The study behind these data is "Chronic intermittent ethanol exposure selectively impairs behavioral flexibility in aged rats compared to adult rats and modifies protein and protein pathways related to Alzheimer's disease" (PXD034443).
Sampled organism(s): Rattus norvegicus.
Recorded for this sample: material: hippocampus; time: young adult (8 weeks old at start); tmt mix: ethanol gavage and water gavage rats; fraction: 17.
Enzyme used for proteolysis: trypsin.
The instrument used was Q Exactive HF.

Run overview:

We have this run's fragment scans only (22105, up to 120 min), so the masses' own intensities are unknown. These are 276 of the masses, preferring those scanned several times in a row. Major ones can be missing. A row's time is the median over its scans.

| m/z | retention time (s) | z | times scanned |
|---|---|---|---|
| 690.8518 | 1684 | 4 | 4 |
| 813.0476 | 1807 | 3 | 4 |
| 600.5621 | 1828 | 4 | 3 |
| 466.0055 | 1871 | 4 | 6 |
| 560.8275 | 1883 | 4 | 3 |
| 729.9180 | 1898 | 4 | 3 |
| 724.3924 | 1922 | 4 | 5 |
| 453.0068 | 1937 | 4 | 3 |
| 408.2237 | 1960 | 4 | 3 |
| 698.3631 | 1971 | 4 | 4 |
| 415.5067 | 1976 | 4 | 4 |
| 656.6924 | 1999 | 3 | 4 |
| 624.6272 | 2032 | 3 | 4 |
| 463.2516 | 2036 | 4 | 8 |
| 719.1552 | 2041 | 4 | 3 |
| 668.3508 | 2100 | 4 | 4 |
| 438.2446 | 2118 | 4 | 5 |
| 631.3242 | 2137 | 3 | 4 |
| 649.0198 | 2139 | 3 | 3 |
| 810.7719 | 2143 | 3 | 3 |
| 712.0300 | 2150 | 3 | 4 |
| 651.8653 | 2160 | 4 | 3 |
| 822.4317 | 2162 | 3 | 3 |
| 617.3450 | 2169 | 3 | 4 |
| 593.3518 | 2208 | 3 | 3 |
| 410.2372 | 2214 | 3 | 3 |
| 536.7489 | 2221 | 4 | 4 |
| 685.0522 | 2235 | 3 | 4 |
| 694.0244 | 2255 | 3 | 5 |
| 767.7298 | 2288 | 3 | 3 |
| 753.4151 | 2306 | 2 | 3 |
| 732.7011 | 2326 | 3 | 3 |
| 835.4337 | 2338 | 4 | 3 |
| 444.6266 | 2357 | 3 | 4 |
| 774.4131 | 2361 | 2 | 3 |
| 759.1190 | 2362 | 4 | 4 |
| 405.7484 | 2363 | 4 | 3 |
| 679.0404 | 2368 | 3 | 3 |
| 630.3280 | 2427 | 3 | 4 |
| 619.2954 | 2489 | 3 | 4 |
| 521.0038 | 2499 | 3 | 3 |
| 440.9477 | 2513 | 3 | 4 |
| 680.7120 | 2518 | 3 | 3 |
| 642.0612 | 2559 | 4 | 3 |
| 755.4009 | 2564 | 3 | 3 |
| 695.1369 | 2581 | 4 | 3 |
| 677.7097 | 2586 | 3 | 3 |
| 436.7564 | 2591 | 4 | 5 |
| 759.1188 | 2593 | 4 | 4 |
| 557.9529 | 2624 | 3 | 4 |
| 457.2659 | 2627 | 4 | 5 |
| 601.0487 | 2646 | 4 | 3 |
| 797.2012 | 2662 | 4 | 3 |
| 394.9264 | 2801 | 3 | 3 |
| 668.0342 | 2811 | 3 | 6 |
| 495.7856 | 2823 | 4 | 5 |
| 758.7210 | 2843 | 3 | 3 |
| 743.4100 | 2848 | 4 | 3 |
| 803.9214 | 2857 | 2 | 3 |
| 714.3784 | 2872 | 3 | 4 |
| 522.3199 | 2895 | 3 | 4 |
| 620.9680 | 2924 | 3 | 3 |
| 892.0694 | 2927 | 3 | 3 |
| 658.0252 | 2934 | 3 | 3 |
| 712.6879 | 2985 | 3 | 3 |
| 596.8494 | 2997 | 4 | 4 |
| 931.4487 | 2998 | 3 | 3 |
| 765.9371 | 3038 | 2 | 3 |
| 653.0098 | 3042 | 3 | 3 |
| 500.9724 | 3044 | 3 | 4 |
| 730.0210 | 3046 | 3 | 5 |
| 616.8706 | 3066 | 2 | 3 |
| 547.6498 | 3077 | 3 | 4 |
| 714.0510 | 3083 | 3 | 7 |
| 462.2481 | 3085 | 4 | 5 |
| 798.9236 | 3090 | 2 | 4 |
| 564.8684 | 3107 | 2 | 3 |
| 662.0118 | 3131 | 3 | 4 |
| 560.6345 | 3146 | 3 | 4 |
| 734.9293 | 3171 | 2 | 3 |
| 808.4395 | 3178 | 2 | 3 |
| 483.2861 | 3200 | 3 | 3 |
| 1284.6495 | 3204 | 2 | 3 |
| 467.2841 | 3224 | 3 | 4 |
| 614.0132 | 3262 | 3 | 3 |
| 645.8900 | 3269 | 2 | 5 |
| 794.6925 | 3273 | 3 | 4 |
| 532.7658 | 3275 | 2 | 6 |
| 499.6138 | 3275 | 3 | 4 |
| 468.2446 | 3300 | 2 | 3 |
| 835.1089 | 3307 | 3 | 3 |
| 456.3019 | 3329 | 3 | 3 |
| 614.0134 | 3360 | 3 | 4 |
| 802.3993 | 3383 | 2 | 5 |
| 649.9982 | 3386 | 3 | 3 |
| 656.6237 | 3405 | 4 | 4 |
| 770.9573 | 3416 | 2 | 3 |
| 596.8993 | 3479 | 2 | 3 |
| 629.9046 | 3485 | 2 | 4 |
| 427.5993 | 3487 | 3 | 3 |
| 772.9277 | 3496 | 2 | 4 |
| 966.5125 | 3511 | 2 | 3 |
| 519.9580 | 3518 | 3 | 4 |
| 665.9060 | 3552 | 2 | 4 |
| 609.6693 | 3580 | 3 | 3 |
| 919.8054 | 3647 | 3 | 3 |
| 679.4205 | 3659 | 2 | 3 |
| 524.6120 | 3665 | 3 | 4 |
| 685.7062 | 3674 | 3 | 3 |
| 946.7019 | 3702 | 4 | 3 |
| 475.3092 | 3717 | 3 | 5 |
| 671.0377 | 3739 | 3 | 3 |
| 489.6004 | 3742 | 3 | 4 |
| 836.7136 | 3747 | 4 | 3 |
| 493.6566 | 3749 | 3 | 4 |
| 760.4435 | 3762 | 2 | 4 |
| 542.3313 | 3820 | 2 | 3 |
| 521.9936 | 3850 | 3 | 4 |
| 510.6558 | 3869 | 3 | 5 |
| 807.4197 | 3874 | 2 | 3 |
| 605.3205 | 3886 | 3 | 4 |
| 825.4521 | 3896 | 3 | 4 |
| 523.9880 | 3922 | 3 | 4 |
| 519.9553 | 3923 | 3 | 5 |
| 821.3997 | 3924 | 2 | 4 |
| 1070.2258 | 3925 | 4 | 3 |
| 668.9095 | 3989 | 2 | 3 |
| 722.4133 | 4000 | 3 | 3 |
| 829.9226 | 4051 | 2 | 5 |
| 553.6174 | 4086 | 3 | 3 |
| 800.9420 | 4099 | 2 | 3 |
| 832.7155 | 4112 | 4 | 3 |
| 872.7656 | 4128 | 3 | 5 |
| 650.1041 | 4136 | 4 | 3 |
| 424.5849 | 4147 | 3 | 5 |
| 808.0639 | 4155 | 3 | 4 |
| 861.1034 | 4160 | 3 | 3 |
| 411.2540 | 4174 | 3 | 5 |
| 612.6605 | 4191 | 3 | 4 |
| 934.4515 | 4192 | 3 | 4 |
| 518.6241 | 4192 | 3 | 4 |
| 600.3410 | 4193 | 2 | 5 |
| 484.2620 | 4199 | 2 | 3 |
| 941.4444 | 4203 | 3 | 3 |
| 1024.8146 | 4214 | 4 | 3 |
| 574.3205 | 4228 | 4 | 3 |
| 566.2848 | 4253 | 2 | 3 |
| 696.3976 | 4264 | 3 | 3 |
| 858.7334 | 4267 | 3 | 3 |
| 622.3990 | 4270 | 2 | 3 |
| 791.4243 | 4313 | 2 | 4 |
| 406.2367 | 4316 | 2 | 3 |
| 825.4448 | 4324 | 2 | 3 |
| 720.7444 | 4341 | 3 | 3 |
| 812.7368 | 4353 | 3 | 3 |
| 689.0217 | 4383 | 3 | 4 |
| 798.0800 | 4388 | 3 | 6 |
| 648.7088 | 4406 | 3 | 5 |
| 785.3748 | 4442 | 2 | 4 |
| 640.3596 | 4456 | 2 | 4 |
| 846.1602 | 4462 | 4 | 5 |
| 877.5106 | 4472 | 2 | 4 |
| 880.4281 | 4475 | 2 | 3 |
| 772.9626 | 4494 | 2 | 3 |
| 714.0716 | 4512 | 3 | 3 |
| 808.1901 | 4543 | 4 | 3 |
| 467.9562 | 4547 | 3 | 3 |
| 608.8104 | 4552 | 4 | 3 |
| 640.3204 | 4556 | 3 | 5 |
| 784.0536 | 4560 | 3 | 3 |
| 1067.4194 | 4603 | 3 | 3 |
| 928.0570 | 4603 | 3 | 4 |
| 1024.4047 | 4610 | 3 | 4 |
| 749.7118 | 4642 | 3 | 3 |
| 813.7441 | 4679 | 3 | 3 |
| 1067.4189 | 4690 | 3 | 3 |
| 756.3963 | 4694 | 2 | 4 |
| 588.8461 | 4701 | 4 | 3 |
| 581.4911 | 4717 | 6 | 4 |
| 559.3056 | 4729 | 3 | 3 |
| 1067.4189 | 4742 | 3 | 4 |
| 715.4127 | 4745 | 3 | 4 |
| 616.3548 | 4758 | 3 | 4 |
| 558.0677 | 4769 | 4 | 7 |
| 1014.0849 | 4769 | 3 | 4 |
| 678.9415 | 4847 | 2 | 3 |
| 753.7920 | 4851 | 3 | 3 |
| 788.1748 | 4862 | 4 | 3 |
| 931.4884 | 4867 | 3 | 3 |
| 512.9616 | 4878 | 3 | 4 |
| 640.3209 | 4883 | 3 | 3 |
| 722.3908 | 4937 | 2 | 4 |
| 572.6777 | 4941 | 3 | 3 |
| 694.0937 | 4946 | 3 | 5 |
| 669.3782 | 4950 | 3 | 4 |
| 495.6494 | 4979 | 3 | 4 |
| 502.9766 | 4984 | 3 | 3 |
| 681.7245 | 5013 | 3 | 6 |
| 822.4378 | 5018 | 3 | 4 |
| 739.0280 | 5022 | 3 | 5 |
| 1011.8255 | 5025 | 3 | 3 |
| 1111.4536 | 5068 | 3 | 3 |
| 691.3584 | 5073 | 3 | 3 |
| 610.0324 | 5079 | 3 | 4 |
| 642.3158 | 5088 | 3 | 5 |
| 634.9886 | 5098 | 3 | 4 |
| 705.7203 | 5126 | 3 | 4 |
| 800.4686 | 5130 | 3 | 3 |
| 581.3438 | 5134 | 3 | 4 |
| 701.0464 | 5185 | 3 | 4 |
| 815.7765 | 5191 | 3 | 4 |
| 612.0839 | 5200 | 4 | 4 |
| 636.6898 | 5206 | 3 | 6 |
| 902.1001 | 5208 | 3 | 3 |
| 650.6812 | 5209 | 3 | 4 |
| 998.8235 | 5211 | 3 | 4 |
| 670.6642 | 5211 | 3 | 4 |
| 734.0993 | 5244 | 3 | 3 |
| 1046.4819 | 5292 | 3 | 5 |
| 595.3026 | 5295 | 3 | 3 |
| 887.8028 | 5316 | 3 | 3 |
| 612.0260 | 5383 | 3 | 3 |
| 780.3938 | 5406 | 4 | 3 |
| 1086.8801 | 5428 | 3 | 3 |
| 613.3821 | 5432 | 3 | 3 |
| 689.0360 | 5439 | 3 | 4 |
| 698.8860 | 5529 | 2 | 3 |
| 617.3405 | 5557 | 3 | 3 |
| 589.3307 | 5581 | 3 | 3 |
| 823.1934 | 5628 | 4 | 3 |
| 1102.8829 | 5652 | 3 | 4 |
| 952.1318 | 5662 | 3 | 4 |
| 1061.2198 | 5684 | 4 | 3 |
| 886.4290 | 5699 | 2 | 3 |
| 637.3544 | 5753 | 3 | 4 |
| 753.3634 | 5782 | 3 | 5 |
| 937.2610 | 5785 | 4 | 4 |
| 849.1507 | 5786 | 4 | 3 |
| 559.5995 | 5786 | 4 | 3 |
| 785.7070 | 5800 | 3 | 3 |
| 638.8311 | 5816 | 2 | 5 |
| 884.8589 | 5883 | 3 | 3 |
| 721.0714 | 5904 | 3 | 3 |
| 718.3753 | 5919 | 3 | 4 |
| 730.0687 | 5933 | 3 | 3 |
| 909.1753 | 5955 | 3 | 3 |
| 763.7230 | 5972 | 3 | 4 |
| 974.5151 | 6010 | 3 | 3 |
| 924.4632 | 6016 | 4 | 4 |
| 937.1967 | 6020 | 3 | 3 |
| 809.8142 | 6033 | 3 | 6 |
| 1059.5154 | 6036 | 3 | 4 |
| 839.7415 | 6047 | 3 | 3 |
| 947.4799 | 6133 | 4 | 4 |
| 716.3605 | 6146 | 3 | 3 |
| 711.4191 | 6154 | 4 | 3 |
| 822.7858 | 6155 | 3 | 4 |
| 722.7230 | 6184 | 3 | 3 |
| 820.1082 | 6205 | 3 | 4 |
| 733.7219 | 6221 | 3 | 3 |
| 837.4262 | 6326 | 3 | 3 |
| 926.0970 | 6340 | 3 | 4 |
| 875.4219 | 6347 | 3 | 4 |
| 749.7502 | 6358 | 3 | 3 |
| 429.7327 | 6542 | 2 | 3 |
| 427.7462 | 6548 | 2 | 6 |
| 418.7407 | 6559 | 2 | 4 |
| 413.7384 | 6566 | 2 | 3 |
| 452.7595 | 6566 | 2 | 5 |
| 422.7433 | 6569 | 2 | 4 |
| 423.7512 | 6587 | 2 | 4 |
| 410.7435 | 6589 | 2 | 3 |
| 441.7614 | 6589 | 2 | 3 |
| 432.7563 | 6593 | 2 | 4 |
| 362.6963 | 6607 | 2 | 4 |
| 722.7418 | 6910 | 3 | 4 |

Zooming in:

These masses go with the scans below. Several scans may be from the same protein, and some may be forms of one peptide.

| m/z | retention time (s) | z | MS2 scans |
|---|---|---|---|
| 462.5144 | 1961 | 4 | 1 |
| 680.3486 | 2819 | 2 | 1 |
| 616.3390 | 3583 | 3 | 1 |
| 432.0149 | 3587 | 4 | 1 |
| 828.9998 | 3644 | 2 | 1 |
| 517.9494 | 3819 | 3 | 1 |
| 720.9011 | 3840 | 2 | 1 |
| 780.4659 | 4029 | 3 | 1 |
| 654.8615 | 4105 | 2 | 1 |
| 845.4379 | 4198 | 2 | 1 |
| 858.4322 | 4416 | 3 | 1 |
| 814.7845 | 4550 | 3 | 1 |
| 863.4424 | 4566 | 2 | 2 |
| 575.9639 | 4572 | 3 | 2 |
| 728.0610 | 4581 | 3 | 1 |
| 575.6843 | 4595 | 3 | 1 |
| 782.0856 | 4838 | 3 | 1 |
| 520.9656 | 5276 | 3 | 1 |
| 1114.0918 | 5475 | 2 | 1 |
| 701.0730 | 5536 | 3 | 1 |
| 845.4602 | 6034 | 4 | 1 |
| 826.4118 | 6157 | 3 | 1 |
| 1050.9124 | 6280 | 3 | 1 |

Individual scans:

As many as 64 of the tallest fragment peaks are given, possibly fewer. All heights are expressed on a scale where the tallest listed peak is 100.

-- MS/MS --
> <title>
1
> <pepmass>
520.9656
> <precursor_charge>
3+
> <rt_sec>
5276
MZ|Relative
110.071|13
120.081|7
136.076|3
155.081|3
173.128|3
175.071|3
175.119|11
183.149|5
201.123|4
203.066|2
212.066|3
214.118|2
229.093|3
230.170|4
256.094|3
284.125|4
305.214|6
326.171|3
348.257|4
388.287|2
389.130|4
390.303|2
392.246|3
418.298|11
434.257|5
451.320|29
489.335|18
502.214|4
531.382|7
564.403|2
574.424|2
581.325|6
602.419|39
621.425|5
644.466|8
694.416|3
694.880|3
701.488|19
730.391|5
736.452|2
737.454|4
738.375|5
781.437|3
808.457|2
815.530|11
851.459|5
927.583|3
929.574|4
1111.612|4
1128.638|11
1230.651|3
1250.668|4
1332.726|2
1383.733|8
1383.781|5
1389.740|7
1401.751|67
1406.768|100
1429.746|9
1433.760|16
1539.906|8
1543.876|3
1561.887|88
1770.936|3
Peptide: DSADLLPLDGLK(+304.21)
Confidence in the match: highly likely, 90%
Identified fragments:
| m/z | ion |
|---|---|
| 451.320 | y1 |
| 305.214 | cleaved tag |
| 621.425 | y3 |
| 389.130 | b4 |
| 502.214 | b5 |
| 175.071 | a2 |
| 256.094 | b3-H2O |
| 736.452 | y4 |
| 203.066 | b2 |
| 564.403 | y2 |

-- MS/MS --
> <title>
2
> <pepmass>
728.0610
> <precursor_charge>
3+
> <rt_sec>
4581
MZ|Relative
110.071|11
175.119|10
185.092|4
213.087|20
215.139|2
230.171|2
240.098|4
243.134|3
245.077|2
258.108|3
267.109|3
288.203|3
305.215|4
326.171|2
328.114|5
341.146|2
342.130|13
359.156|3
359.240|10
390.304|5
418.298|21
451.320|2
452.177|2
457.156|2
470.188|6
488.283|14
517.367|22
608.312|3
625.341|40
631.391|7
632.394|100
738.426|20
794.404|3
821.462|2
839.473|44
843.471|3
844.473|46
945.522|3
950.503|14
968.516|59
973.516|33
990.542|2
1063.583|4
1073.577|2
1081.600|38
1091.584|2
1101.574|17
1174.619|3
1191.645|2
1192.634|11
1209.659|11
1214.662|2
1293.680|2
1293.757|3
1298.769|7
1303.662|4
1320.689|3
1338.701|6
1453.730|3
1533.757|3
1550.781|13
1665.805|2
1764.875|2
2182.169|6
Peptide: (+304.21)-IVDPDEQLETLHEALR
Confidence in the match: almost certain, 99%
Identified fragments:
| m/z | ion |
|---|---|
| 632.394 | b3 |
| 968.516 | y8 |
| 844.473 | b5 |
| 839.473 | y7 |
| 625.341 | y5 |
| 1081.600 | y9 |
| 973.516 | b6 |
| 517.367 | b2 |
| 418.298 | b1 |
| 738.426 | y6 |
| 213.087 | int. DP |
| 1101.574 | b7 |
| 488.283 | y4 |
| 950.503 | y8-H2O |
| 1550.781 | y13 |
| 342.130 | int. PDE |
| 1209.659 | y10 |
| 1192.634 | y10-NH3 |
| 110.071 | imm(H) |
| 175.119 | y1 |
| 359.240 | y3 |
| 470.188 | int. PDEQ |
| 2182.169 | precursor |
| 1338.701 | y11 |
| 390.304 | a1 |
| 328.114 | int. DPD |
| 305.215 | cleaved tag |
| 185.092 | int. DP-CO |
| 240.098 | int. EQ-H2O |
| 1063.583 | y9-H2O |
| 1453.730 | y12 |
| 945.522 | a6 |
| 1320.689 | y11-H2O |
| 1533.757 | y13-NH3 |
| 258.108 | int. EQ |
| 288.203 | y2 |
| 608.312 | y5-NH3 |
| 243.134 | int. LE |
| 267.109 | int. HE |
| 1665.805 | y14 |
| 1073.577 | a7 |
| 215.139 | int. TL |
| 457.156 | int. DPDE |
| 245.077 | int. DE |
| 1214.662 | b8 |
| 1764.875 | y15 |
| 1191.645 | y10-H2O |
| 1091.584 | precursor^2 |
| 821.462 | y7-H2O |

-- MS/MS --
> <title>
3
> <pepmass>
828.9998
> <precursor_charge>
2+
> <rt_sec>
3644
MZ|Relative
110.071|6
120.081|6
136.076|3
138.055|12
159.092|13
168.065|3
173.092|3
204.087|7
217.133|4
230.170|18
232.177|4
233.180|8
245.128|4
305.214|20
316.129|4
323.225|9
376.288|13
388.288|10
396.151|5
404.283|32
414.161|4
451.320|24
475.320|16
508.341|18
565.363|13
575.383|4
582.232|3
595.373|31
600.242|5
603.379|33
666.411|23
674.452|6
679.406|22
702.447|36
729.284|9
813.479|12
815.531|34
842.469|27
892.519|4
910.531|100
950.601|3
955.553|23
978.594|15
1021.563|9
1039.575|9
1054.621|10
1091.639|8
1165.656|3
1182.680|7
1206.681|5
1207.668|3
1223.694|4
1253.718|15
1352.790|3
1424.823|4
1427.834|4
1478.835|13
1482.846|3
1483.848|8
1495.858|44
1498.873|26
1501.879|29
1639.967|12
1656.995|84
Peptide: (+304.21)-VAQVLYNNK(+304.21)
Confidence in the match: almost certain, 99%
Identified fragments:
| m/z | ion |
|---|---|
| 1656.995 | precursor |
| 702.447 | b4 |
| 815.531 | b5 |
| 603.379 | b3 |
| 404.283 | b1 |
| 842.469 | y4 |
| 451.320 | y1 |
| 955.553 | y5 |
| 679.406 | y3 |
| 305.214 | cleaved tag |
| 475.320 | b2 |
| 1253.718 | y8 |
| 978.594 | b6 |
| 376.288 | a1 |
| 565.363 | y2 |
| 1054.621 | y6 |
| 1182.680 | y7 |
| 674.452 | a4 |
| 1206.681 | b8 |
| 575.383 | a3 |
| 1165.656 | y7-NH3 |
| 136.076 | imm(Y) |
| 950.601 | a6 |

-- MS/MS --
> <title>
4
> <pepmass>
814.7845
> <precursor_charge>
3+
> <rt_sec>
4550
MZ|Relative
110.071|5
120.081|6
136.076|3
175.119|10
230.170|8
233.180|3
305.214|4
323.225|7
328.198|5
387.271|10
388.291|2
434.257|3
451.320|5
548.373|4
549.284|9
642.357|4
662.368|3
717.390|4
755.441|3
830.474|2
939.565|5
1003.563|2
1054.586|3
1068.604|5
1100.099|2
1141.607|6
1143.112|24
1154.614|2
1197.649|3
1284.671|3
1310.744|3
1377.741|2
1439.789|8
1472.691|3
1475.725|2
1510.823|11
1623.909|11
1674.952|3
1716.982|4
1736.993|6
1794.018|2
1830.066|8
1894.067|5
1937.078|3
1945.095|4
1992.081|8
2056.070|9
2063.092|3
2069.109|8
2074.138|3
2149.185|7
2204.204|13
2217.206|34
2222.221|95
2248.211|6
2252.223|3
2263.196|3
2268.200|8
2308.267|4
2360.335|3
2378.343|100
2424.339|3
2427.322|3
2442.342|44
Peptide: (+304.21)-EDISK(+304.21)EEALLGM(+15.99)DLVR
Confidence in the match: almost certain, 99%
Identified fragments:
| m/z | ion |
|---|---|
| 2442.342 | precursor |
| 1510.823 | b8 |
| 1623.909 | b9 |
| 175.119 | y1 |
| 387.271 | y3 |
| 2056.070 | b13 |
| 549.284 | b2 |
| 1992.081 | y15-NH3 |
| 1439.789 | b7 |
| 1830.066 | y14-CH4SO |
| 1736.993 | b10 |
| 939.565 | y9-CH4SO |
| 1894.067 | y14 |
| 1068.604 | y10-CH4SO |
| 305.214 | cleaved tag |
| 642.357 | y6-CH4SO |
| 1716.982 | y13-CH4SO |
| 1945.095 | y15-CH4SO |
| 755.441 | y7-CH4SO |
| 434.257 | b1 |
| 1197.649 | y11-CH4SO |
| 662.368 | b3 |
| 1310.744 | b6 |
| 1003.563 | y9 |
| 1794.018 | b11 |

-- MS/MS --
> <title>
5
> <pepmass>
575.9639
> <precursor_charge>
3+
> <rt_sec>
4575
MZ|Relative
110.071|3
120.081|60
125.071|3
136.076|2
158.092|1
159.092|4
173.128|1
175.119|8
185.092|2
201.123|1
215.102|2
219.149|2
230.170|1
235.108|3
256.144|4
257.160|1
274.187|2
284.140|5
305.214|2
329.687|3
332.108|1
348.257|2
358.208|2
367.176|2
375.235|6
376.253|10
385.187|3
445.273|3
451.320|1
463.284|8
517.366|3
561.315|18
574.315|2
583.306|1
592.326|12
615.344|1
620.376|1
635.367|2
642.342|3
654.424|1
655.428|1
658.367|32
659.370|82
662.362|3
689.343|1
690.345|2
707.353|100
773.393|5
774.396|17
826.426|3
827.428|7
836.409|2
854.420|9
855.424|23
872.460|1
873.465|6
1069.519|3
Peptide: (+304.21)-ASEDFVDPWTVR
Confidence in the match: almost certain, 99%
Identified fragments:
| m/z | ion |
|---|---|
| 707.353 | b4 |
| 120.081 | imm(F) |
| 658.367 | y5 |
| 561.315 | y4 |
| 592.326 | b3 |
| 376.253 | b1 |
| 854.420 | b5 |
| 175.119 | y1 |
| 463.284 | b2 |
| 375.235 | y3 |
| 284.140 | int. PW |
| 773.393 | y6 |
| 256.144 | int. PW-CO |
| 159.092 | imm(W) |
| 329.687 | y5^2 |
| 445.273 | b2-H2O |
| 385.187 | int. PWT |
| 826.426 | a5 |
| 305.214 | cleaved tag |
| 274.187 | y2 |
| 348.257 | a1 |
| 574.315 | b3-H2O |
| 358.208 | y3-NH3 |
| 836.409 | b5-H2O |
| 367.176 | int. PWT-H2O |
| 215.102 | int. VD |
| 173.128 | int. TV-CO |
| 201.123 | int. TV |
| 332.108 | int. SED |
| 257.160 | y2-NH3 |
| 158.092 | y1-NH3 |
| 689.343 | b4-H2O |
| 872.460 | y7 |

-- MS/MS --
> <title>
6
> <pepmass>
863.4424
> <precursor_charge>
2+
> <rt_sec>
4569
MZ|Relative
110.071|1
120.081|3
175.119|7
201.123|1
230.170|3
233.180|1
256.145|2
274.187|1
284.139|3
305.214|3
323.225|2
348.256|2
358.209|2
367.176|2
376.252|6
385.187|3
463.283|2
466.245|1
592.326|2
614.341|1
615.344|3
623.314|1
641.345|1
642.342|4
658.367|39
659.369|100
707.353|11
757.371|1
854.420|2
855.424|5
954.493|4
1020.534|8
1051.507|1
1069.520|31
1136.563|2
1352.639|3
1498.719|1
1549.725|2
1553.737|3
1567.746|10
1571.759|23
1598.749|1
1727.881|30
Same neutral mass as scan 5, at another charge and at about the same time. Recurring here: that scan's b1, b2, b3, b4, b5, y1, y2 and y5.
Peptide: (+304.21)-ASEDFVDPWTVR
Confidence in the match: almost certain, 99%
Identified fragments:
| m/z | ion |
|---|---|
| 658.367 | y5 |
| 707.353 | b4 |
| 175.119 | y1 |
| 376.252 | b1 |
| 385.187 | int. PWT |
| 120.081 | imm(F) |
| 305.214 | cleaved tag |
| 348.256 | a1 |
| 592.326 | b3 |
| 463.283 | b2 |
| 367.176 | int. PWT-H2O |
| 358.209 | y3-NH3 |
| 854.420 | b5 |
| 641.345 | y5-NH3 |
| 274.187 | y2 |

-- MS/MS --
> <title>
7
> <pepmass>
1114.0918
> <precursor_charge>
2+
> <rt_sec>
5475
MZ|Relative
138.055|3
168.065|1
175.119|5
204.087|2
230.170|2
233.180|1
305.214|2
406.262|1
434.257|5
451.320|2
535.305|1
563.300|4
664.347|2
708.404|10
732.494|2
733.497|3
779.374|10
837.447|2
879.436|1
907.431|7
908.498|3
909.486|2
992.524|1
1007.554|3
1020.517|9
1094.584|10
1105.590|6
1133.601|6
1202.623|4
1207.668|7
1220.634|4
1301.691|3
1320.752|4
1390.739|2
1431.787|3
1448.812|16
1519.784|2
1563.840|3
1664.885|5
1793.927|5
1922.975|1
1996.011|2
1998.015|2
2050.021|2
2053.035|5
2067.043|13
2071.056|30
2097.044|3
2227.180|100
Peptide: (+304.21)-EETDQLLSVAEGSYLIR
Confidence in the match: almost certain, 99%
Identified fragments:
| m/z | ion |
|---|---|
| 2227.180 | precursor |
| 1448.812 | y13 |
| 779.374 | b4 |
| 1094.584 | y10 |
| 708.404 | y6 |
| 1020.517 | b6 |
| 1207.668 | y11 |
| 907.431 | b5 |
| 1133.601 | b7 |
| 434.257 | b1 |
| 175.119 | y1 |
| 1793.927 | y16 |
| 1664.885 | y15 |
| 1320.752 | y12 |
| 1220.634 | b8 |
| 563.300 | b2 |
| 1202.623 | b8-H2O |
| 1431.787 | y13-NH3 |
| 1563.840 | y14 |
| 1007.554 | y9 |
| 1301.691 | b9-H2O |
| 837.447 | y7 |
| 1390.739 | b10 |
| 305.214 | cleaved tag |
| 664.347 | b3 |
| 1519.784 | b11 |
| 406.262 | a1 |
| 992.524 | a6 |
| 535.305 | a2 |
| 879.436 | a5 |

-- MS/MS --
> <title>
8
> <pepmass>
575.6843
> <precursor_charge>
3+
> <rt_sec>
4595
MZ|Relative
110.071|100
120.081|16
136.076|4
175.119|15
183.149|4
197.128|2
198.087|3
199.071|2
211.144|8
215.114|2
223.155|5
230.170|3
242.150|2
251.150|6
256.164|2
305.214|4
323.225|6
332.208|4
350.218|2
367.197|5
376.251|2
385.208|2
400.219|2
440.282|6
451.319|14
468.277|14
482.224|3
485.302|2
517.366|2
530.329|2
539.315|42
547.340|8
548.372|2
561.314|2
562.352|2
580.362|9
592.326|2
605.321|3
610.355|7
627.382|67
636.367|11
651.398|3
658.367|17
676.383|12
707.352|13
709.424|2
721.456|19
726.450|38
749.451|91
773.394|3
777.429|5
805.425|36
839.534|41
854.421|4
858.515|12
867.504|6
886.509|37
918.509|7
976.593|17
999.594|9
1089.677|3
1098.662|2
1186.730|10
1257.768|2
Peptide: (+304.21)-YAPLHLVPLIER
Confidence in the match: almost certain, 99%
Identified fragments:
| m/z | ion |
|---|---|
| 110.071 | imm(H) |
| 749.451 | b4 |
| 627.382 | y5 |
| 539.315 | b2 |
| 839.534 | y7 |
| 726.450 | y6 |
| 886.509 | b5 |
| 721.456 | a4 |
| 976.593 | y8 |
| 175.119 | y1 |
| 468.277 | b1 |
| 858.515 | a5 |
| 636.367 | b3 |
| 1186.730 | y10 |
| 999.594 | b6 |
| 211.144 | int. PL |
| 610.355 | y5-NH3 |
| 251.150 | int. LH |
| 440.282 | a1 |
| 223.155 | int. LH-CO |
| 183.149 | int. PL-CO |
| 305.214 | cleaved tag |
| 136.076 | imm(Y) |
| 1089.677 | y9 |
| 400.219 | y3-NH3 |
| 350.218 | int. HLV |
| 530.329 | y4 |
| 709.424 | y6-NH3 |
| 1257.768 | y11 |
| 197.128 | int. VP |
| 1098.662 | b7 |
Apparently also in the isolation window: (+304.21)-ASEDFVDPWTVR, 3+, precursor 575.96. Ions: y4 561.314, b3 592.326, y5 658.367, b4 707.352, y6 773.394, b5 854.421

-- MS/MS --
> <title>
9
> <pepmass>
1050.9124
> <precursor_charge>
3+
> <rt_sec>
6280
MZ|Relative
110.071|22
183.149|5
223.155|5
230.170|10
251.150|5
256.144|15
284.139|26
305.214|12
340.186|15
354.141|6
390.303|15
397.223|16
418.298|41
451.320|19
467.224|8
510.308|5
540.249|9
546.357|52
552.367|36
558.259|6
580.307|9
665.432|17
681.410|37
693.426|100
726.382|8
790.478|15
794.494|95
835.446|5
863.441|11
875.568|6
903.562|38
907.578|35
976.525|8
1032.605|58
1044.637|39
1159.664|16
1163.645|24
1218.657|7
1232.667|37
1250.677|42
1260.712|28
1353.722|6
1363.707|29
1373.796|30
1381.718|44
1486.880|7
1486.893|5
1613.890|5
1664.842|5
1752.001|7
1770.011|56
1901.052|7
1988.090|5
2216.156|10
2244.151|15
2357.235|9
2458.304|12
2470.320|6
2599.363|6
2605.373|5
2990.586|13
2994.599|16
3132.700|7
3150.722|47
Peptide: (+304.21)-IQFPIEMSMPWILTDHILETK(+304.21)
Confidence in the match: almost certain, 99%
Identified fragments:
| m/z | ion |
|---|---|
| 693.426 | b3 |
| 794.494 | y4 |
| 1032.605 | b6 |
| 1770.011 | y12 |
| 546.357 | b2 |
| 3150.722 | precursor |
| 1381.718 | b9 |
| 1250.677 | b8 |
| 418.298 | b1 |
| 1044.637 | y6 |
| 903.562 | b5 |
| 681.410 | y3 |
| 1232.667 | b8-H2O |
| 552.367 | y2 |
| 907.578 | y5 |
| 1373.796 | y9 |
| 1363.707 | b9-H2O |
| 1260.712 | y8 |
| 284.139 | int. PW |
| 1163.645 | b7 |
| 110.071 | imm(H) |
| 451.320 | y1 |
| 665.432 | a3 |
| 397.223 | int. PWI |
| 1159.664 | y7 |
| 340.186 | int. PIE |
| 390.303 | a1 |
| 790.478 | b4 |
| 256.144 | int. PW-CO |
| 2244.151 | b16 |
| 305.214 | cleaved tag |
| 2458.304 | y18 |
| 2216.156 | a16 |
| 2357.235 | b17 |
| 726.382 | int. PWILTD |
| 467.224 | int. LTDH |
| 1901.052 | y13 |
| 1752.001 | y12-H2O |
| 1486.880 | y10 |
| 1353.722 | a9 |
| 354.141 | int. TDH |
| 2599.363 | b19 |
| 875.568 | a5 |
| 2470.320 | b18 |
| 558.259 | int. PIEMS |
| 510.308 | int. PWIL |
| 251.150 | int. HI |
| 223.155 | int. HI-CO |
| 1988.090 | y14 |
| 2605.373 | y19 |
| 1664.842 | b11 |

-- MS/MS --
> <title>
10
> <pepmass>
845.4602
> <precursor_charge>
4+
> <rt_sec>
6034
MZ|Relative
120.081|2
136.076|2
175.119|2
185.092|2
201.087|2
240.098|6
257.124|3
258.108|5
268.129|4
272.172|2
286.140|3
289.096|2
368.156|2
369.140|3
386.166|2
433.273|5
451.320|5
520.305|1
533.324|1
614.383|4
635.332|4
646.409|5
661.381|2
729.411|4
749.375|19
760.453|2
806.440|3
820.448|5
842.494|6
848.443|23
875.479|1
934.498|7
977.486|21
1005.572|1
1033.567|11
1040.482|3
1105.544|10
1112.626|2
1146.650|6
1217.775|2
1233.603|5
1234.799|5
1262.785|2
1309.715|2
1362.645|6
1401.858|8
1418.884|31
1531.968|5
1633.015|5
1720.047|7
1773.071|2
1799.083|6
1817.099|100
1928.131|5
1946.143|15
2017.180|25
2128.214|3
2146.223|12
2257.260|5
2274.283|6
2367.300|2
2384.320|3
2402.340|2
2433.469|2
Peptide: (+304.21)-QSDNVEQQEAEPSTLPSPLGLLSLLRPR
Confidence in the match: almost certain, 99%
Identified fragments:
| m/z | ion |
|---|---|
| 1817.099 | y17 |
| 1418.884 | y13 |
| 2017.180 | y19 |
| 848.443 | b5 |
| 977.486 | b6 |
| 749.375 | b4 |
| 1946.143 | y18 |
| 2146.223 | y20 |
| 1105.544 | b7 |
| 1401.858 | y13-NH3 |
| 1720.047 | y16 |
| 1362.645 | b9 |
| 240.098 | int. EQ-H2O |
| 2274.283 | y21 |
| 1799.083 | y17-H2O |
| 1928.131 | y18-H2O |
| 1234.799 | y11 |
| 1531.968 | y14 |
| 1633.015 | y15 |
| 433.273 | b1 |
| 258.108 | int. EQ |
| 820.448 | a5 |
| 1233.603 | b8 |
| 2257.260 | y21-NH3 |
| 635.332 | b3 |
| 268.129 | int. PST-H2O |
| 2384.320 | y22-H2O |
| 2128.214 | y20-H2O |
| 286.140 | int. PST |
| 257.124 | int. QQ |
| 386.166 | int. EQQ |
| 368.156 | int. EQQ-H2O |
| 1217.775 | y11-NH3 |
| 2402.340 | y22 |
| 201.087 | int. EA |
| 272.172 | y2 |
| 175.119 | y1 |
| 185.092 | int. PS |
| 520.305 | b2 |

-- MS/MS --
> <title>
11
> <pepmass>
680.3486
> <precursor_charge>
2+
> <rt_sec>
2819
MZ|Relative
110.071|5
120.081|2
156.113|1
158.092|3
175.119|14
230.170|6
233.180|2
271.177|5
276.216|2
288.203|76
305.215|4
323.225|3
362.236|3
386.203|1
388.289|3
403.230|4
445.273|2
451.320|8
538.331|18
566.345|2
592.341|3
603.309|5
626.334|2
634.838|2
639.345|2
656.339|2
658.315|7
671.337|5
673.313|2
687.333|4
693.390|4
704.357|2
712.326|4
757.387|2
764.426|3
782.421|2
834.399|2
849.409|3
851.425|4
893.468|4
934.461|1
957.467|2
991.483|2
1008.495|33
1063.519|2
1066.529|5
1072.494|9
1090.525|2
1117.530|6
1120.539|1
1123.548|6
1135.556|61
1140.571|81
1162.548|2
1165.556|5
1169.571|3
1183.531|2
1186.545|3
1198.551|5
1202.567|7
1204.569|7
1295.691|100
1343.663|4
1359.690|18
Peptide: (+304.21)-GM(+15.99)FTAEDLR
Confidence in the match: almost certain, 99%
Identified fragments:
| m/z | ion |
|---|---|
| 288.203 | y2 |
| 1008.495 | b7-CH4SO |
| 1359.690 | precursor |
| 175.119 | y1 |
| 1072.494 | b7 |
| 603.309 | y5 |
| 271.177 | y2-NH3 |
| 671.337 | precursor-H2O^2 |
| 693.390 | b4-CH4SO |
| 851.425 | y7 |
| 403.230 | y3 |
| 687.333 | y6-NH3 |
| 893.468 | b6-CH4SO |
| 305.215 | cleaved tag |
| 764.426 | b5-CH4SO |
| 158.092 | y1-NH3 |
| 362.236 | b1 |
| 592.341 | b3-CH4SO |
| 834.399 | y7-NH3 |
| 120.081 | imm(F) |
| 445.273 | b2-CH4SO |
| 704.357 | y6 |
| 757.387 | b4 |
| 957.467 | b6 |
| 656.339 | b3 |
| 386.203 | y3-NH3 |
| 934.461 | y8-CH4SO |

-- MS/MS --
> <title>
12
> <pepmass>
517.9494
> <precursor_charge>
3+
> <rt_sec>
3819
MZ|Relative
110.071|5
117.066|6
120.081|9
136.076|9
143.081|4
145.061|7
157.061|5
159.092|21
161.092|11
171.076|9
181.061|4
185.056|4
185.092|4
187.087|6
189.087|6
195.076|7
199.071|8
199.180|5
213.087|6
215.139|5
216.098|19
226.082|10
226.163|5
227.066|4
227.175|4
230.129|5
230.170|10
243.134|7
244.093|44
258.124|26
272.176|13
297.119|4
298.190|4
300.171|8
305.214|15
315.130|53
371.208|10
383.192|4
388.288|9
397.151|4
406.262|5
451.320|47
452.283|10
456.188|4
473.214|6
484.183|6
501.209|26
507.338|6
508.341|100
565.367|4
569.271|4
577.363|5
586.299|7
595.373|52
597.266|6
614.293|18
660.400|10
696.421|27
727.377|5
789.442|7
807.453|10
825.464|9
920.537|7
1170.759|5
Peptide: NEAWILETSGK(+304.21)
Confidence in the match: almost certain, 99%
Identified fragments:
| m/z | ion |
|---|---|
| 508.341 | y2 |
| 315.130 | b3 |
| 595.373 | y3 |
| 451.320 | y1 |
| 244.093 | b2 |
| 696.421 | y4 |
| 501.209 | b4 |
| 258.124 | int. AW |
| 159.092 | imm(W) |
| 216.098 | a2 |
| 614.293 | b5 |
| 305.214 | cleaved tag |
| 272.176 | int. WI-CO |
| 161.092 | int. TS-CO |
| 371.208 | int. AWI |
| 807.453 | y5-H2O |
| 226.082 | b2-H2O |
| 825.464 | y5 |
| 171.076 | int. TS-H2O |
| 300.171 | int. WI |
| 243.134 | int. LE |
| 145.061 | int. SG |
| 920.537 | y6-H2O |
| 586.299 | a5 |
| 189.087 | int. TS |
| 597.266 | b5-NH3 |
| 473.214 | a4 |
| 117.066 | int. SG-CO |
| 484.183 | b4-NH3 |
| 226.163 | y1^2 |
| 727.377 | b6 |
| 199.180 | int. IL-CO |
| 215.139 | int. LE-CO |
| 230.129 | int. AW-CO |
| 577.363 | y3-H2O |
| 297.119 | b3-H2O |
| 227.175 | int. IL |
| 298.190 | y3^2 |
| 227.066 | b2-NH3 |

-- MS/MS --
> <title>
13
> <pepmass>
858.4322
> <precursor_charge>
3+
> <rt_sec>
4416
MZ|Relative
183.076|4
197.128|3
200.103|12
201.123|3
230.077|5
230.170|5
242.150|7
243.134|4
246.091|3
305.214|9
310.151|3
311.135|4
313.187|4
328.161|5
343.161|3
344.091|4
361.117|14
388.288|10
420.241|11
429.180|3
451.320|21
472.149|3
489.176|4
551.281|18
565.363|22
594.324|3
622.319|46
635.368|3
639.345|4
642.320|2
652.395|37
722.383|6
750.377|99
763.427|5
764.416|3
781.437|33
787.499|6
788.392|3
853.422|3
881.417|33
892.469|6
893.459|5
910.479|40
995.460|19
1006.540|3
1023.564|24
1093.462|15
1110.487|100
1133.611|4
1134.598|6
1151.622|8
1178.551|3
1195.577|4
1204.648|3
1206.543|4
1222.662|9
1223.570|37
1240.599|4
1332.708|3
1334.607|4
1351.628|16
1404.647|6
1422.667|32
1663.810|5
Peptide: (+304.21)-DMAQMNDLQAQLEESNK(+304.21)
Confidence in the match: almost certain, 99%
Identified fragments:
| m/z | ion |
|---|---|
| 1110.487 | b7 |
| 750.377 | b4 |
| 622.319 | b3 |
| 910.479 | y5 |
| 652.395 | y3 |
| 1223.570 | b8 |
| 881.417 | b5 |
| 781.437 | y4 |
| 1422.667 | b10 |
| 1023.564 | y6 |
| 565.363 | y2 |
| 451.320 | y1 |
| 995.460 | b6 |
| 551.281 | b2 |
| 1351.628 | b9 |
| 1093.462 | b7-NH3 |
| 361.117 | int. MND |
| 200.103 | int. AQ |
| 420.241 | b1 |
| 305.214 | cleaved tag |
| 1222.662 | y8 |
| 1151.622 | y7 |
| 242.150 | int. LQ |
| 1134.598 | y7-NH3 |
| 722.383 | a4 |
| 892.469 | y5-H2O |
| 1404.647 | b10-H2O |
| 230.077 | int. ND |
| 1663.810 | b12 |
| 763.427 | y4-H2O |
| 328.161 | int. QAQ |
| 893.459 | y5-NH3 |
| 1133.611 | y7-H2O |
| 243.134 | int. LE |
| 313.187 | int. LQA |
| 1206.543 | b8-NH3 |
| 1334.607 | b9-NH3 |
| 1195.577 | a8 |
| 489.176 | int. QMND |
| 764.416 | y4-NH3 |
| 246.091 | int. MN |
| 853.422 | a5 |
| 343.161 | int. NDL |
| 635.368 | y3-NH3 |
| 1332.708 | y9-H2O |
| 1204.648 | y8-H2O |
| 594.324 | a3 |
| 1006.540 | y6-NH3 |

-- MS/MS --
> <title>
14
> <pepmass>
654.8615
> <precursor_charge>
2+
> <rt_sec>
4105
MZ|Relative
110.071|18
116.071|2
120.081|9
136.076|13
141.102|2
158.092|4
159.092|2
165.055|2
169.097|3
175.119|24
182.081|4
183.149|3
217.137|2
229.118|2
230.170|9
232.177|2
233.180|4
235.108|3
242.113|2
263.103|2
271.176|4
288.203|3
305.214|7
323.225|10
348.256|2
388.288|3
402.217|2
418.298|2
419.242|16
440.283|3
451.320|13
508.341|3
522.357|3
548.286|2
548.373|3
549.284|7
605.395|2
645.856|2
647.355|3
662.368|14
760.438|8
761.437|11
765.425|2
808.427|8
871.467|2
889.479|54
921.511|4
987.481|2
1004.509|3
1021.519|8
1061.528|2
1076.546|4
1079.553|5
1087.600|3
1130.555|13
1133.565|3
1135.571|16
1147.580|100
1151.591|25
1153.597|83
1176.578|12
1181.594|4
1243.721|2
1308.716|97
Peptide: (+304.21)-DEIVEMIR
Confidence in the match: almost certain, 99%
Identified fragments:
| m/z | ion |
|---|---|
| 1308.716 | precursor |
| 889.479 | y7 |
| 175.119 | y1 |
| 419.242 | y3 |
| 662.368 | b3 |
| 761.437 | b4 |
| 760.438 | y6 |
| 1021.519 | b6 |
| 305.214 | cleaved tag |
| 549.284 | b2 |
| 271.176 | y2-NH3 |
| 158.092 | y1-NH3 |
| 288.203 | y2 |
| 647.355 | y5 |
| 402.217 | y3-NH3 |
| 871.467 | y7-H2O |
| 548.286 | y4 |
| 645.856 | precursor-H2O^2 |

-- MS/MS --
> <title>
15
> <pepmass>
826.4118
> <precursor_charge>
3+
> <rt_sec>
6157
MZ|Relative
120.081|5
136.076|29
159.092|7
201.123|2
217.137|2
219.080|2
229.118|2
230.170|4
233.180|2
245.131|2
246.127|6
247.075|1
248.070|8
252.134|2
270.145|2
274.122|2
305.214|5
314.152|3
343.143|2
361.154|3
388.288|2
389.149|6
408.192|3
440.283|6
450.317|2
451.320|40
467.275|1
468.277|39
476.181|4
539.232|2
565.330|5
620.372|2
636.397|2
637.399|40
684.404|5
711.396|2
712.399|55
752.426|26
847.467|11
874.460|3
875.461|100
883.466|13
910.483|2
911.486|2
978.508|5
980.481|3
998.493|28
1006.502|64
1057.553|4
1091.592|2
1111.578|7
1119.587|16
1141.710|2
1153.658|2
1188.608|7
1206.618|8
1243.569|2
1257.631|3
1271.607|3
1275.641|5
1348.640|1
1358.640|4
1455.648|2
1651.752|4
Peptide: (+304.21)-YPFYMLSC(+57.02)IDMDWK(+304.21)
Confidence in the match: almost certain, 99%
Identified fragments:
| m/z | ion |
|---|---|
| 875.461 | b4 |
| 1006.502 | b5 |
| 712.399 | b3 |
| 637.399 | y2 |
| 451.320 | y1 |
| 468.277 | b1 |
| 136.076 | imm(Y) |
| 998.493 | y5 |
| 752.426 | y3 |
| 1119.587 | b6 |
| 883.466 | y4 |
| 847.467 | a4 |
| 1206.618 | b7 |
| 248.070 | int. SC(+57.02) |
| 1188.608 | b7-H2O |
| 1111.578 | y6 |
| 159.092 | imm(W) |
| 246.127 | int. C(+57.02)I-CO |
| 389.149 | int. C(+57.02)ID |
| 440.283 | a1 |
| 305.214 | cleaved tag |
| 565.330 | b2 |
| 120.081 | imm(F) |
| 684.404 | a3 |
| 978.508 | a5 |
| 476.181 | int. SC(+57.02)ID |
| 1358.640 | y8 |
| 1271.607 | y7 |
| 408.192 | int. PFY |
| 980.481 | y5-H2O |
| 361.154 | int. LSC(+57.02) |
| 274.122 | int. C(+57.02)I |
| 620.372 | y2-NH3 |
| 245.131 | int. PF |
| 201.123 | int. LS |
| 343.143 | int. LSC(+57.02)-H2O |
| 1091.592 | a6 |
| 229.118 | int. ID |
| 219.080 | int. DM-CO |
| 539.232 | int. PFYM |
| 247.075 | int. DM |
| 1348.640 | b8-H2O |

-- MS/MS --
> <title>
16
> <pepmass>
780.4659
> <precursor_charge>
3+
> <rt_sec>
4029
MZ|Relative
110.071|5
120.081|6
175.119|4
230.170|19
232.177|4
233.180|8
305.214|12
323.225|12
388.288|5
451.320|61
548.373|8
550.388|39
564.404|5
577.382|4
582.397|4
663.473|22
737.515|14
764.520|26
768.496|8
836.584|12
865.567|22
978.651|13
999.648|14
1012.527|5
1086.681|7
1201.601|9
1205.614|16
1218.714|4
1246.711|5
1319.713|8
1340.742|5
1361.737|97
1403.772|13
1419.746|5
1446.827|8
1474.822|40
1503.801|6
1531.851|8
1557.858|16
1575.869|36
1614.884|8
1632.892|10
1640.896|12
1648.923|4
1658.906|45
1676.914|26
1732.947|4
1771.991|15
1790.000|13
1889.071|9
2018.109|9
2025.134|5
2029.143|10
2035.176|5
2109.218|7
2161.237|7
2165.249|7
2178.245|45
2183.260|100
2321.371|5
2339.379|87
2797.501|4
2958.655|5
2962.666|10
Peptide: (+304.21)-K(+304.21)VYSC(+57.02)DLTTLVK(+304.21)
Confidence in the match: almost certain, 99%
Identified fragments:
| m/z | ion |
|---|---|
| 1361.737 | b6 |
| 2339.379 | precursor |
| 451.320 | y1 |
| 1658.906 | b9-H2O |
| 1474.822 | b7 |
| 550.388 | y2 |
| 1575.869 | b8 |
| 1676.914 | b9 |
| 764.520 | y4 |
| 663.473 | y3 |
| 865.567 | y5 |
| 1557.858 | b8-H2O |
| 1771.991 | b10-H2O |
| 999.648 | b3 |
| 737.515 | b1 |
| 1790.000 | b10 |
| 978.651 | y6 |
| 836.584 | b2 |
| 305.214 | cleaved tag |
| 1889.071 | b11 |
| 1446.827 | a7 |
| 1086.681 | b4 |
| 1503.801 | y10 |
| 1340.742 | y9 |
| 1246.711 | b5 |
| 1648.923 | a9 |
| 1218.714 | a5 |

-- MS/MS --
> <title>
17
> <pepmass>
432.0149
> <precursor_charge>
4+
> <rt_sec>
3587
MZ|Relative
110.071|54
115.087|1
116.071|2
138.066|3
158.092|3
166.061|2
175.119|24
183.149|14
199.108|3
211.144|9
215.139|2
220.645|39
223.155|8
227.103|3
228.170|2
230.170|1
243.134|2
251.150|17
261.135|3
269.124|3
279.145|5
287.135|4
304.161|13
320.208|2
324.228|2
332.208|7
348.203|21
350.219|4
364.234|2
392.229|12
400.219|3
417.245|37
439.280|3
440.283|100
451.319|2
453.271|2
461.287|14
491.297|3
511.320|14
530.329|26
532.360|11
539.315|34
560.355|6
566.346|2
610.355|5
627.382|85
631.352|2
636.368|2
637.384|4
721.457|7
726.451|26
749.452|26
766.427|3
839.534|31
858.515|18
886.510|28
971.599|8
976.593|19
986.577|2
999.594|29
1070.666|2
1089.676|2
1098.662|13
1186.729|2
The same neutral mass as scan 8, at another charge, but 17 min earlier. Recurring here: scan 8's y1, y4, y5, y6, y7, y8, y9 and y10.
Peptide: (+304.21)-YAPLHLVPLIER
Confidence in the match: almost certain, 99%
Identified fragments:
| m/z | ion |
|---|---|
| 440.283 | a1 |
| 627.382 | y5 |
| 110.071 | imm(H) |
| 417.245 | y3 |
| 539.315 | b2 |
| 839.534 | y7 |
| 999.594 | b6 |
| 886.510 | b5 |
| 749.452 | b4 |
| 530.329 | y4 |
| 726.451 | y6 |
| 175.119 | y1 |
| 348.203 | int. PLH |
| 976.593 | y8 |
| 858.515 | a5 |
| 251.150 | int. LH |
| 183.149 | int. PL-CO |
| 461.287 | int. PLHL |
| 511.320 | a2 |
| 1098.662 | b7 |
| 304.161 | y2 |
| 211.144 | int. PL |
| 223.155 | int. LH-CO |
| 971.599 | a6 |
| 721.457 | a4 |
| 560.355 | int. PLHLV |
| 610.355 | y5-NH3 |
| 287.135 | y2-NH3 |
| 350.219 | int. HLV |
| 400.219 | y3-NH3 |
| 491.297 | b6-H2O^2 |
| 158.092 | y1-NH3 |
| 324.228 | int. PLI |
| 243.134 | int. IE |
| 364.234 | int. LHL |
| 1089.676 | y9 |
| 1186.729 | y10 |
| 636.368 | b3 |
| 215.139 | int. IE-CO |
| 1070.666 | a7 |
| 453.271 | int. PLIE |

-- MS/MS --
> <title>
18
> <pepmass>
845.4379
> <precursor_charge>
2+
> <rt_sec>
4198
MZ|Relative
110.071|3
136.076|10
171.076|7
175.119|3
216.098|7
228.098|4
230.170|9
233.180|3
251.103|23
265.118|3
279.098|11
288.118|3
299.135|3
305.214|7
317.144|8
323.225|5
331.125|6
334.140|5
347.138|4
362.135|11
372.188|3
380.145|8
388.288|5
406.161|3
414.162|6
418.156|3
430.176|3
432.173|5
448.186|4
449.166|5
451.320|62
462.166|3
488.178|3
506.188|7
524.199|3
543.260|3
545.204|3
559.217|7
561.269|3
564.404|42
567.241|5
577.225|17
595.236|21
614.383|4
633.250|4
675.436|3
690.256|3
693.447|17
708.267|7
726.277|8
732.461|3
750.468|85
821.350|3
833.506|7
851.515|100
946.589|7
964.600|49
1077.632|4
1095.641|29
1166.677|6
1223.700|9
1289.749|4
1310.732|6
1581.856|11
Peptide: DYTSGAMLTGELK(+304.21)
Confidence in the match: almost certain, 99%
Identified fragments:
| m/z | ion |
|---|---|
| 851.515 | y5 |
| 750.468 | y4 |
| 451.320 | y1 |
| 964.600 | y6 |
| 564.404 | y2 |
| 1095.641 | y7 |
| 251.103 | a2 |
| 595.236 | b6 |
| 577.225 | b6-H2O |
| 693.447 | y3 |
| 279.098 | b2 |
| 362.135 | b3-H2O |
| 136.076 | imm(Y) |
| 1223.700 | y9 |
| 726.277 | b7 |
| 380.145 | b3 |
| 317.144 | int. TSGA |
| 305.214 | cleaved tag |
| 946.589 | y6-H2O |
| 216.098 | int. SGA |
| 708.267 | b7-H2O |
| 506.188 | b5-H2O |
| 833.506 | y5-H2O |
| 1166.677 | y8 |
| 1310.732 | y10 |
| 567.241 | a6 |
| 449.166 | b4-H2O |
| 1077.632 | y7-H2O |
| 347.138 | int. SGAM |
| 524.199 | b5 |
| 821.350 | b8-H2O |
| 732.461 | y4-H2O |
| 675.436 | y3-H2O |
| 265.118 | int. YT |
| 288.118 | int. TGE |

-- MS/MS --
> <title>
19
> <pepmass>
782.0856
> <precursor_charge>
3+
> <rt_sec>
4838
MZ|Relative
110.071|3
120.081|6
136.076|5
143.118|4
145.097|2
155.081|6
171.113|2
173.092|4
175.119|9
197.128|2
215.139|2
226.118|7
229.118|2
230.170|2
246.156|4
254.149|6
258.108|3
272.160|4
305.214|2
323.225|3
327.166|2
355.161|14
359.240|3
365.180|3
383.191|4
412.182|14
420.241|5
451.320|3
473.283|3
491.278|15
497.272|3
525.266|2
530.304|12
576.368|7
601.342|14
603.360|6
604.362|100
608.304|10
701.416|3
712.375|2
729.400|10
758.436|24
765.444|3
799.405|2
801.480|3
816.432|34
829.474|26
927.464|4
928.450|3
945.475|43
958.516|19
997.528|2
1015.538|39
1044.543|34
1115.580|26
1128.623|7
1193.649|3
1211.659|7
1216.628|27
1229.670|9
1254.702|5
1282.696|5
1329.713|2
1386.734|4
Peptide: (+304.21)-DALPGAEGLTAVESQAGNLAR
Confidence in the match: almost certain, 99%
Identified fragments:
| m/z | ion |
|---|---|
| 604.362 | b3 |
| 945.475 | y9 |
| 1015.538 | b8 |
| 1044.543 | y10 |
| 816.432 | y8 |
| 1216.628 | y12 |
| 1115.580 | y11 |
| 829.474 | b6 |
| 758.436 | b5 |
| 958.516 | b7 |
| 491.278 | b2 |
| 601.342 | y6 |
| 355.161 | int. PGAE |
| 412.182 | int. PGAEG |
| 530.304 | y5 |
| 729.400 | y7 |
| 1229.670 | b10 |
| 175.119 | y1 |
| 1128.623 | b9 |
| 226.118 | int. PGA |
| 1211.659 | b10-H2O |
| 576.368 | a3 |
| 155.081 | int. PG |
| 254.149 | int. GLT-H2O |
| 1282.696 | b11-H2O |
| 420.241 | b1 |
| 1386.734 | y14 |
| 927.464 | y9-H2O |
| 143.118 | int. GL-CO |
| 246.156 | y2 |
| 173.092 | int. TA |
| 272.160 | int. GLT |
| 701.416 | b4 |
| 928.450 | y9-NH3 |
| 258.108 | int. GAE |
| 359.240 | y3 |
| 801.480 | a6 |
| 473.283 | y4 |
| 799.405 | y8-NH3 |
| 305.214 | cleaved tag |
| 171.113 | int. GL |
| 997.528 | b8-H2O |
| 215.139 | int. LT |
| 197.128 | int. LT-H2O |
| 229.118 | int. VE |
| 1329.713 | y13 |
| 145.097 | int. TA-CO |
| 712.375 | y7-NH3 |
| 525.266 | int. PGAEGL |

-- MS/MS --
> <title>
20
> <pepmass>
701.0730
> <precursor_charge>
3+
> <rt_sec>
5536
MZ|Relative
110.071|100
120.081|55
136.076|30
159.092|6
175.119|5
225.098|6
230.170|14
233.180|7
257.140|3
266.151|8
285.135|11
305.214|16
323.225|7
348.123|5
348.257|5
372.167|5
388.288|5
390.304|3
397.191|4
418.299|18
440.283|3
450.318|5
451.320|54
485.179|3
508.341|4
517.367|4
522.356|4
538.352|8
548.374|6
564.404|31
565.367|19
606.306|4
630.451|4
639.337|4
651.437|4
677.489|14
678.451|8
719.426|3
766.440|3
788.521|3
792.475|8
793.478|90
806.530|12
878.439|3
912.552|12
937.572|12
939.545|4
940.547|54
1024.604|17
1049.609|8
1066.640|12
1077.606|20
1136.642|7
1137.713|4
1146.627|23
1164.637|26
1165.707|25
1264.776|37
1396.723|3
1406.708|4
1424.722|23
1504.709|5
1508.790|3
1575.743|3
Peptide: (+304.21)-LFLDFHSMEIIK(+304.21)
Confidence in the match: almost certain, 99%
Identified fragments:
| m/z | ion |
|---|---|
| 110.071 | imm(H) |
| 793.478 | b4 |
| 120.081 | imm(F) |
| 451.320 | y1 |
| 940.547 | b5 |
| 564.404 | y2 |
| 1164.637 | b7 |
| 1146.627 | b7-H2O |
| 1424.722 | b9 |
| 1077.606 | b6 |
| 565.367 | b2 |
| 418.299 | b1 |
| 1024.604 | y6 |
| 305.214 | cleaved tag |
| 677.489 | y3 |
| 912.552 | a5 |
| 937.572 | y5 |
| 806.530 | y4 |
| 285.135 | int. FH |
| 1049.609 | a6 |
| 678.451 | b3 |
| 1136.642 | a7 |
| 225.098 | int. HS |
| 372.167 | int. FHS |
| 348.123 | int. SME |
| 639.337 | b8-H2O^2 |
| 1406.708 | b9-H2O |
| 1396.723 | a9 |
| 390.304 | a1 |
| 788.521 | y4-H2O |
| 485.179 | int. HSME |
| 257.140 | int. FH-CO |

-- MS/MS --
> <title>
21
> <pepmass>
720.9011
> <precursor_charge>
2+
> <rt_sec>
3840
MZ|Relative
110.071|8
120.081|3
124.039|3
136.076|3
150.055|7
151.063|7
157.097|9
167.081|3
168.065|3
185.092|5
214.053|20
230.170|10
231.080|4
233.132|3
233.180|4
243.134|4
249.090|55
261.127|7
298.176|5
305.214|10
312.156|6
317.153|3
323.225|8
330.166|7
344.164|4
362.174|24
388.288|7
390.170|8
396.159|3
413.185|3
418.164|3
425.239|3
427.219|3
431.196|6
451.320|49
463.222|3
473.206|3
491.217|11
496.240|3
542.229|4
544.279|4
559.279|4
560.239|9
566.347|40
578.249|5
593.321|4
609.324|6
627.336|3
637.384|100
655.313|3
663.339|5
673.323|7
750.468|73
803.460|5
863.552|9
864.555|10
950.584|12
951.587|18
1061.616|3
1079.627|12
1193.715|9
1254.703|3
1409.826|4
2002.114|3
Peptide: TM(+15.99)LESLIADK(+304.21)
Confidence in the match: almost certain, 99%
Identified fragments:
| m/z | ion |
|---|---|
| 637.384 | y3 |
| 750.468 | y4 |
| 249.090 | b2 |
| 451.320 | y1 |
| 566.347 | y2 |
| 362.174 | b3 |
| 950.584 | y6 |
| 1079.627 | y7 |
| 491.217 | b4 |
| 305.214 | cleaved tag |
| 560.239 | b5-H2O |
| 863.552 | y5 |
| 390.170 | int. M(+15.99)LE |
| 261.127 | int. M(+15.99)L |
| 673.323 | b6-H2O |
| 330.166 | int. LES |
| 312.156 | int. LES-H2O |
| 185.092 | b2-CH4SO |
| 298.176 | b3-CH4SO |
| 578.249 | b5 |
| 344.164 | b3-H2O |
| 243.134 | int. LE |
| 231.080 | b2-H2O |
| 463.222 | a4 |
| 1061.616 | y7-H2O |
| 427.219 | b4-CH4SO |
| 627.336 | b6-CH4SO |
| 473.206 | b4-H2O |
| 233.132 | int. M(+15.99)L-CO |

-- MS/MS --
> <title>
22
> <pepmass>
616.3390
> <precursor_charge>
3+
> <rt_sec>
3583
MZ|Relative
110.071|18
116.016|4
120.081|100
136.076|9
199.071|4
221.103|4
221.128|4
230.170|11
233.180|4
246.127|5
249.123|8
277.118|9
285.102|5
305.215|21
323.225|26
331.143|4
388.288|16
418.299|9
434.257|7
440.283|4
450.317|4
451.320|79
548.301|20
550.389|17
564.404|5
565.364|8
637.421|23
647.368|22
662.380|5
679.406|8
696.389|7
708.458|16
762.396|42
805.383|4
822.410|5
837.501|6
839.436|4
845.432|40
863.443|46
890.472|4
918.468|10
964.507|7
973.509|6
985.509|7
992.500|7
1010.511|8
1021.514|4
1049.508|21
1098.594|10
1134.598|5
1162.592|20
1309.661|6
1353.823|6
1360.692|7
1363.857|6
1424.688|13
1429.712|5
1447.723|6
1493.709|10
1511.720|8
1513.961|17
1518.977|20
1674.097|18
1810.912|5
Peptide: (+304.21)-ENVDTFEASVK(+304.21)
Confidence in the match: almost certain, 99%
Identified fragments:
| m/z | ion |
|---|---|
| 120.081 | imm(F) |
| 451.320 | y1 |
| 863.443 | b5 |
| 762.396 | b4 |
| 845.432 | b5-H2O |
| 637.421 | y3 |
| 647.368 | b3 |
| 305.215 | cleaved tag |
| 548.301 | b2 |
| 550.389 | y2 |
| 708.458 | y4 |
| 277.118 | int. FE |
| 1010.511 | b6 |
| 249.123 | int. TF |
| 434.257 | b1 |
| 992.500 | b6-H2O |
| 837.501 | y5 |
| 221.128 | int. TF-CO |

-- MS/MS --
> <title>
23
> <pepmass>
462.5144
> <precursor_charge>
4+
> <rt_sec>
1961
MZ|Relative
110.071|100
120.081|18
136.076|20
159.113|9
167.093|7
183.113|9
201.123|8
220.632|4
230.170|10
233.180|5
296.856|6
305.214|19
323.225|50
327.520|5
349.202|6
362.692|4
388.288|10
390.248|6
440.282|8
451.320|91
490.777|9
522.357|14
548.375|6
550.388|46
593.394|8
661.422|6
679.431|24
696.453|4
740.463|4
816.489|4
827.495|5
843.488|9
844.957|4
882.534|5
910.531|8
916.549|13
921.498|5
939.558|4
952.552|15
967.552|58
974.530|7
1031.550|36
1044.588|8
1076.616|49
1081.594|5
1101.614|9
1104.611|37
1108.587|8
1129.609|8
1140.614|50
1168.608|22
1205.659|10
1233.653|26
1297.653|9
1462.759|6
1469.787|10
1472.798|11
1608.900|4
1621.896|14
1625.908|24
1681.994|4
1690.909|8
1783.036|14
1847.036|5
Peptide: (+304.21)-AIERFC(+57.02)SEVK(+304.21)
Confidence in the match: more likely than not, 65%
Identified fragments:
| m/z | ion |
|---|---|
| 451.320 | y1 |
| 1140.614 | a7 |
| 550.388 | y2 |
| 679.431 | y3 |
| 1168.608 | b7 |
| 305.214 | cleaved tag |
| 120.081 | imm(F) |
| 1297.653 | b8 |
| 661.422 | y3-H2O |
| 1847.036 | precursor |

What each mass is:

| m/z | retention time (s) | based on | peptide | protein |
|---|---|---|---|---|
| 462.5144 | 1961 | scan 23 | (+304.21)-AIERFC(+57.02)SEVK(+304.21) (uncertain) | Cyfip2, if the peptide is right |
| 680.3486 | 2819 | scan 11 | (+304.21)-GM(+15.99)FTAEDLR | Atp6v1f |
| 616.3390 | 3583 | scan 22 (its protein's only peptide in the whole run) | (+304.21)-ENVDTFEASVK(+304.21) | Prp4k (rests on one peptide) |
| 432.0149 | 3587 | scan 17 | (+304.21)-YAPLHLVPLIER | Cyfip2 |
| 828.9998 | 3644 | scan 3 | (+304.21)-VAQVLYNNK(+304.21) | Abca2 |
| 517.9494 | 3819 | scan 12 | NEAWILETSGK(+304.21) | Scrn3 |
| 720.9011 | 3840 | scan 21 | TM(+15.99)LESLIADK(+304.21) | Cyfip2 |
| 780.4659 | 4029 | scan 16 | (+304.21)-K(+304.21)VYSC(+57.02)DLTTLVK(+304.21) | Chn3 |
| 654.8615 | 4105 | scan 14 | (+304.21)-DEIVEMIR | Myo18a |
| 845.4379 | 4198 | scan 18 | DYTSGAMLTGELK(+304.21) | Wars1 |
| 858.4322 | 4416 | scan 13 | (+304.21)-DMAQMNDLQAQLEESNK(+304.21) | Myo18a |
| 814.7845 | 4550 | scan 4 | (+304.21)-EDISK(+304.21)EEALLGM(+15.99)DLVR | Scrn3 |
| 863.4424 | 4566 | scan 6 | (+304.21)-ASEDFVDPWTVR | Wars1 |
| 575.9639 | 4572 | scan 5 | (+304.21)-ASEDFVDPWTVR | Wars1 |
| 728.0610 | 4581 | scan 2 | (+304.21)-IVDPDEQLETLHEALR | Chn3 |
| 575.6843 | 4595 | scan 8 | (+304.21)-YAPLHLVPLIER | Cyfip2 |
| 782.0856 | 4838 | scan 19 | (+304.21)-DALPGAEGLTAVESQAGNLAR | Abca2 |
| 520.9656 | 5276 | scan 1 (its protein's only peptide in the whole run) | DSADLLPLDGLK(+304.21) | Nrip3 (rests on one peptide) |
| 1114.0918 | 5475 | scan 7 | (+304.21)-EETDQLLSVAEGSYLIR | Chn3 |
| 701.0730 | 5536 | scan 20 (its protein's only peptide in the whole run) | (+304.21)-LFLDFHSMEIIK(+304.21) | Fam217b (rests on one peptide) |
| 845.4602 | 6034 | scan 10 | (+304.21)-QSDNVEQQEAEPSTLPSPLGLLSLLRPR | Abca2 |
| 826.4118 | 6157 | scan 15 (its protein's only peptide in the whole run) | (+304.21)-YPFYMLSC(+57.02)IDMDWK(+304.21) | Hacd3 (rests on one peptide) |
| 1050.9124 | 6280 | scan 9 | (+304.21)-IQFPIEMSMPWILTDHILETK(+304.21) | Cyfip2 |

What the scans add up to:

- Scans 2, 7 and 16: 3 peptides of Chimaerin (Chn3, A0ABK0KWI1). These scans cover residues 74-90, 281-292 and 386-401 of its 476 residues.
- Scans 3, 10 and 19: 3 peptides of ATP-binding cassette sub-family A member 2 (Abca2, Q9ESR9). These scans cover residues 1341-1361, 1727-1735 and 2365-2392 of its 2434 residues.
- Scans 4 and 12: 2 peptides of Secernin 3 (Scrn3, A0A0G2K189). These scans cover residues 99-114 and 161-171 of its 418 residues.
- Scans 5, 6 and 18: 2 peptides of Tryptophan--tRNA ligase, cytoplasmic (Wars1, Q6P7B0). These scans cover residues 84-95 and 423-435 of its 481 residues.
- Scans 8, 9, 17 and 21: 3 peptides of Cytoplasmic FMR1-interacting protein (Cyfip2, A0A0G2JT63). These scans cover residues 588-597, 660-680 and 1078-1089 of its 1278 residues. Scan 23 may belong here too.
- Scans 13 and 14: 2 peptides of Unconventional myosin-XVIIIa (Myo18a, D3ZFD0). These scans cover residues 290-297 and 1762-1778 of its 2044 residues.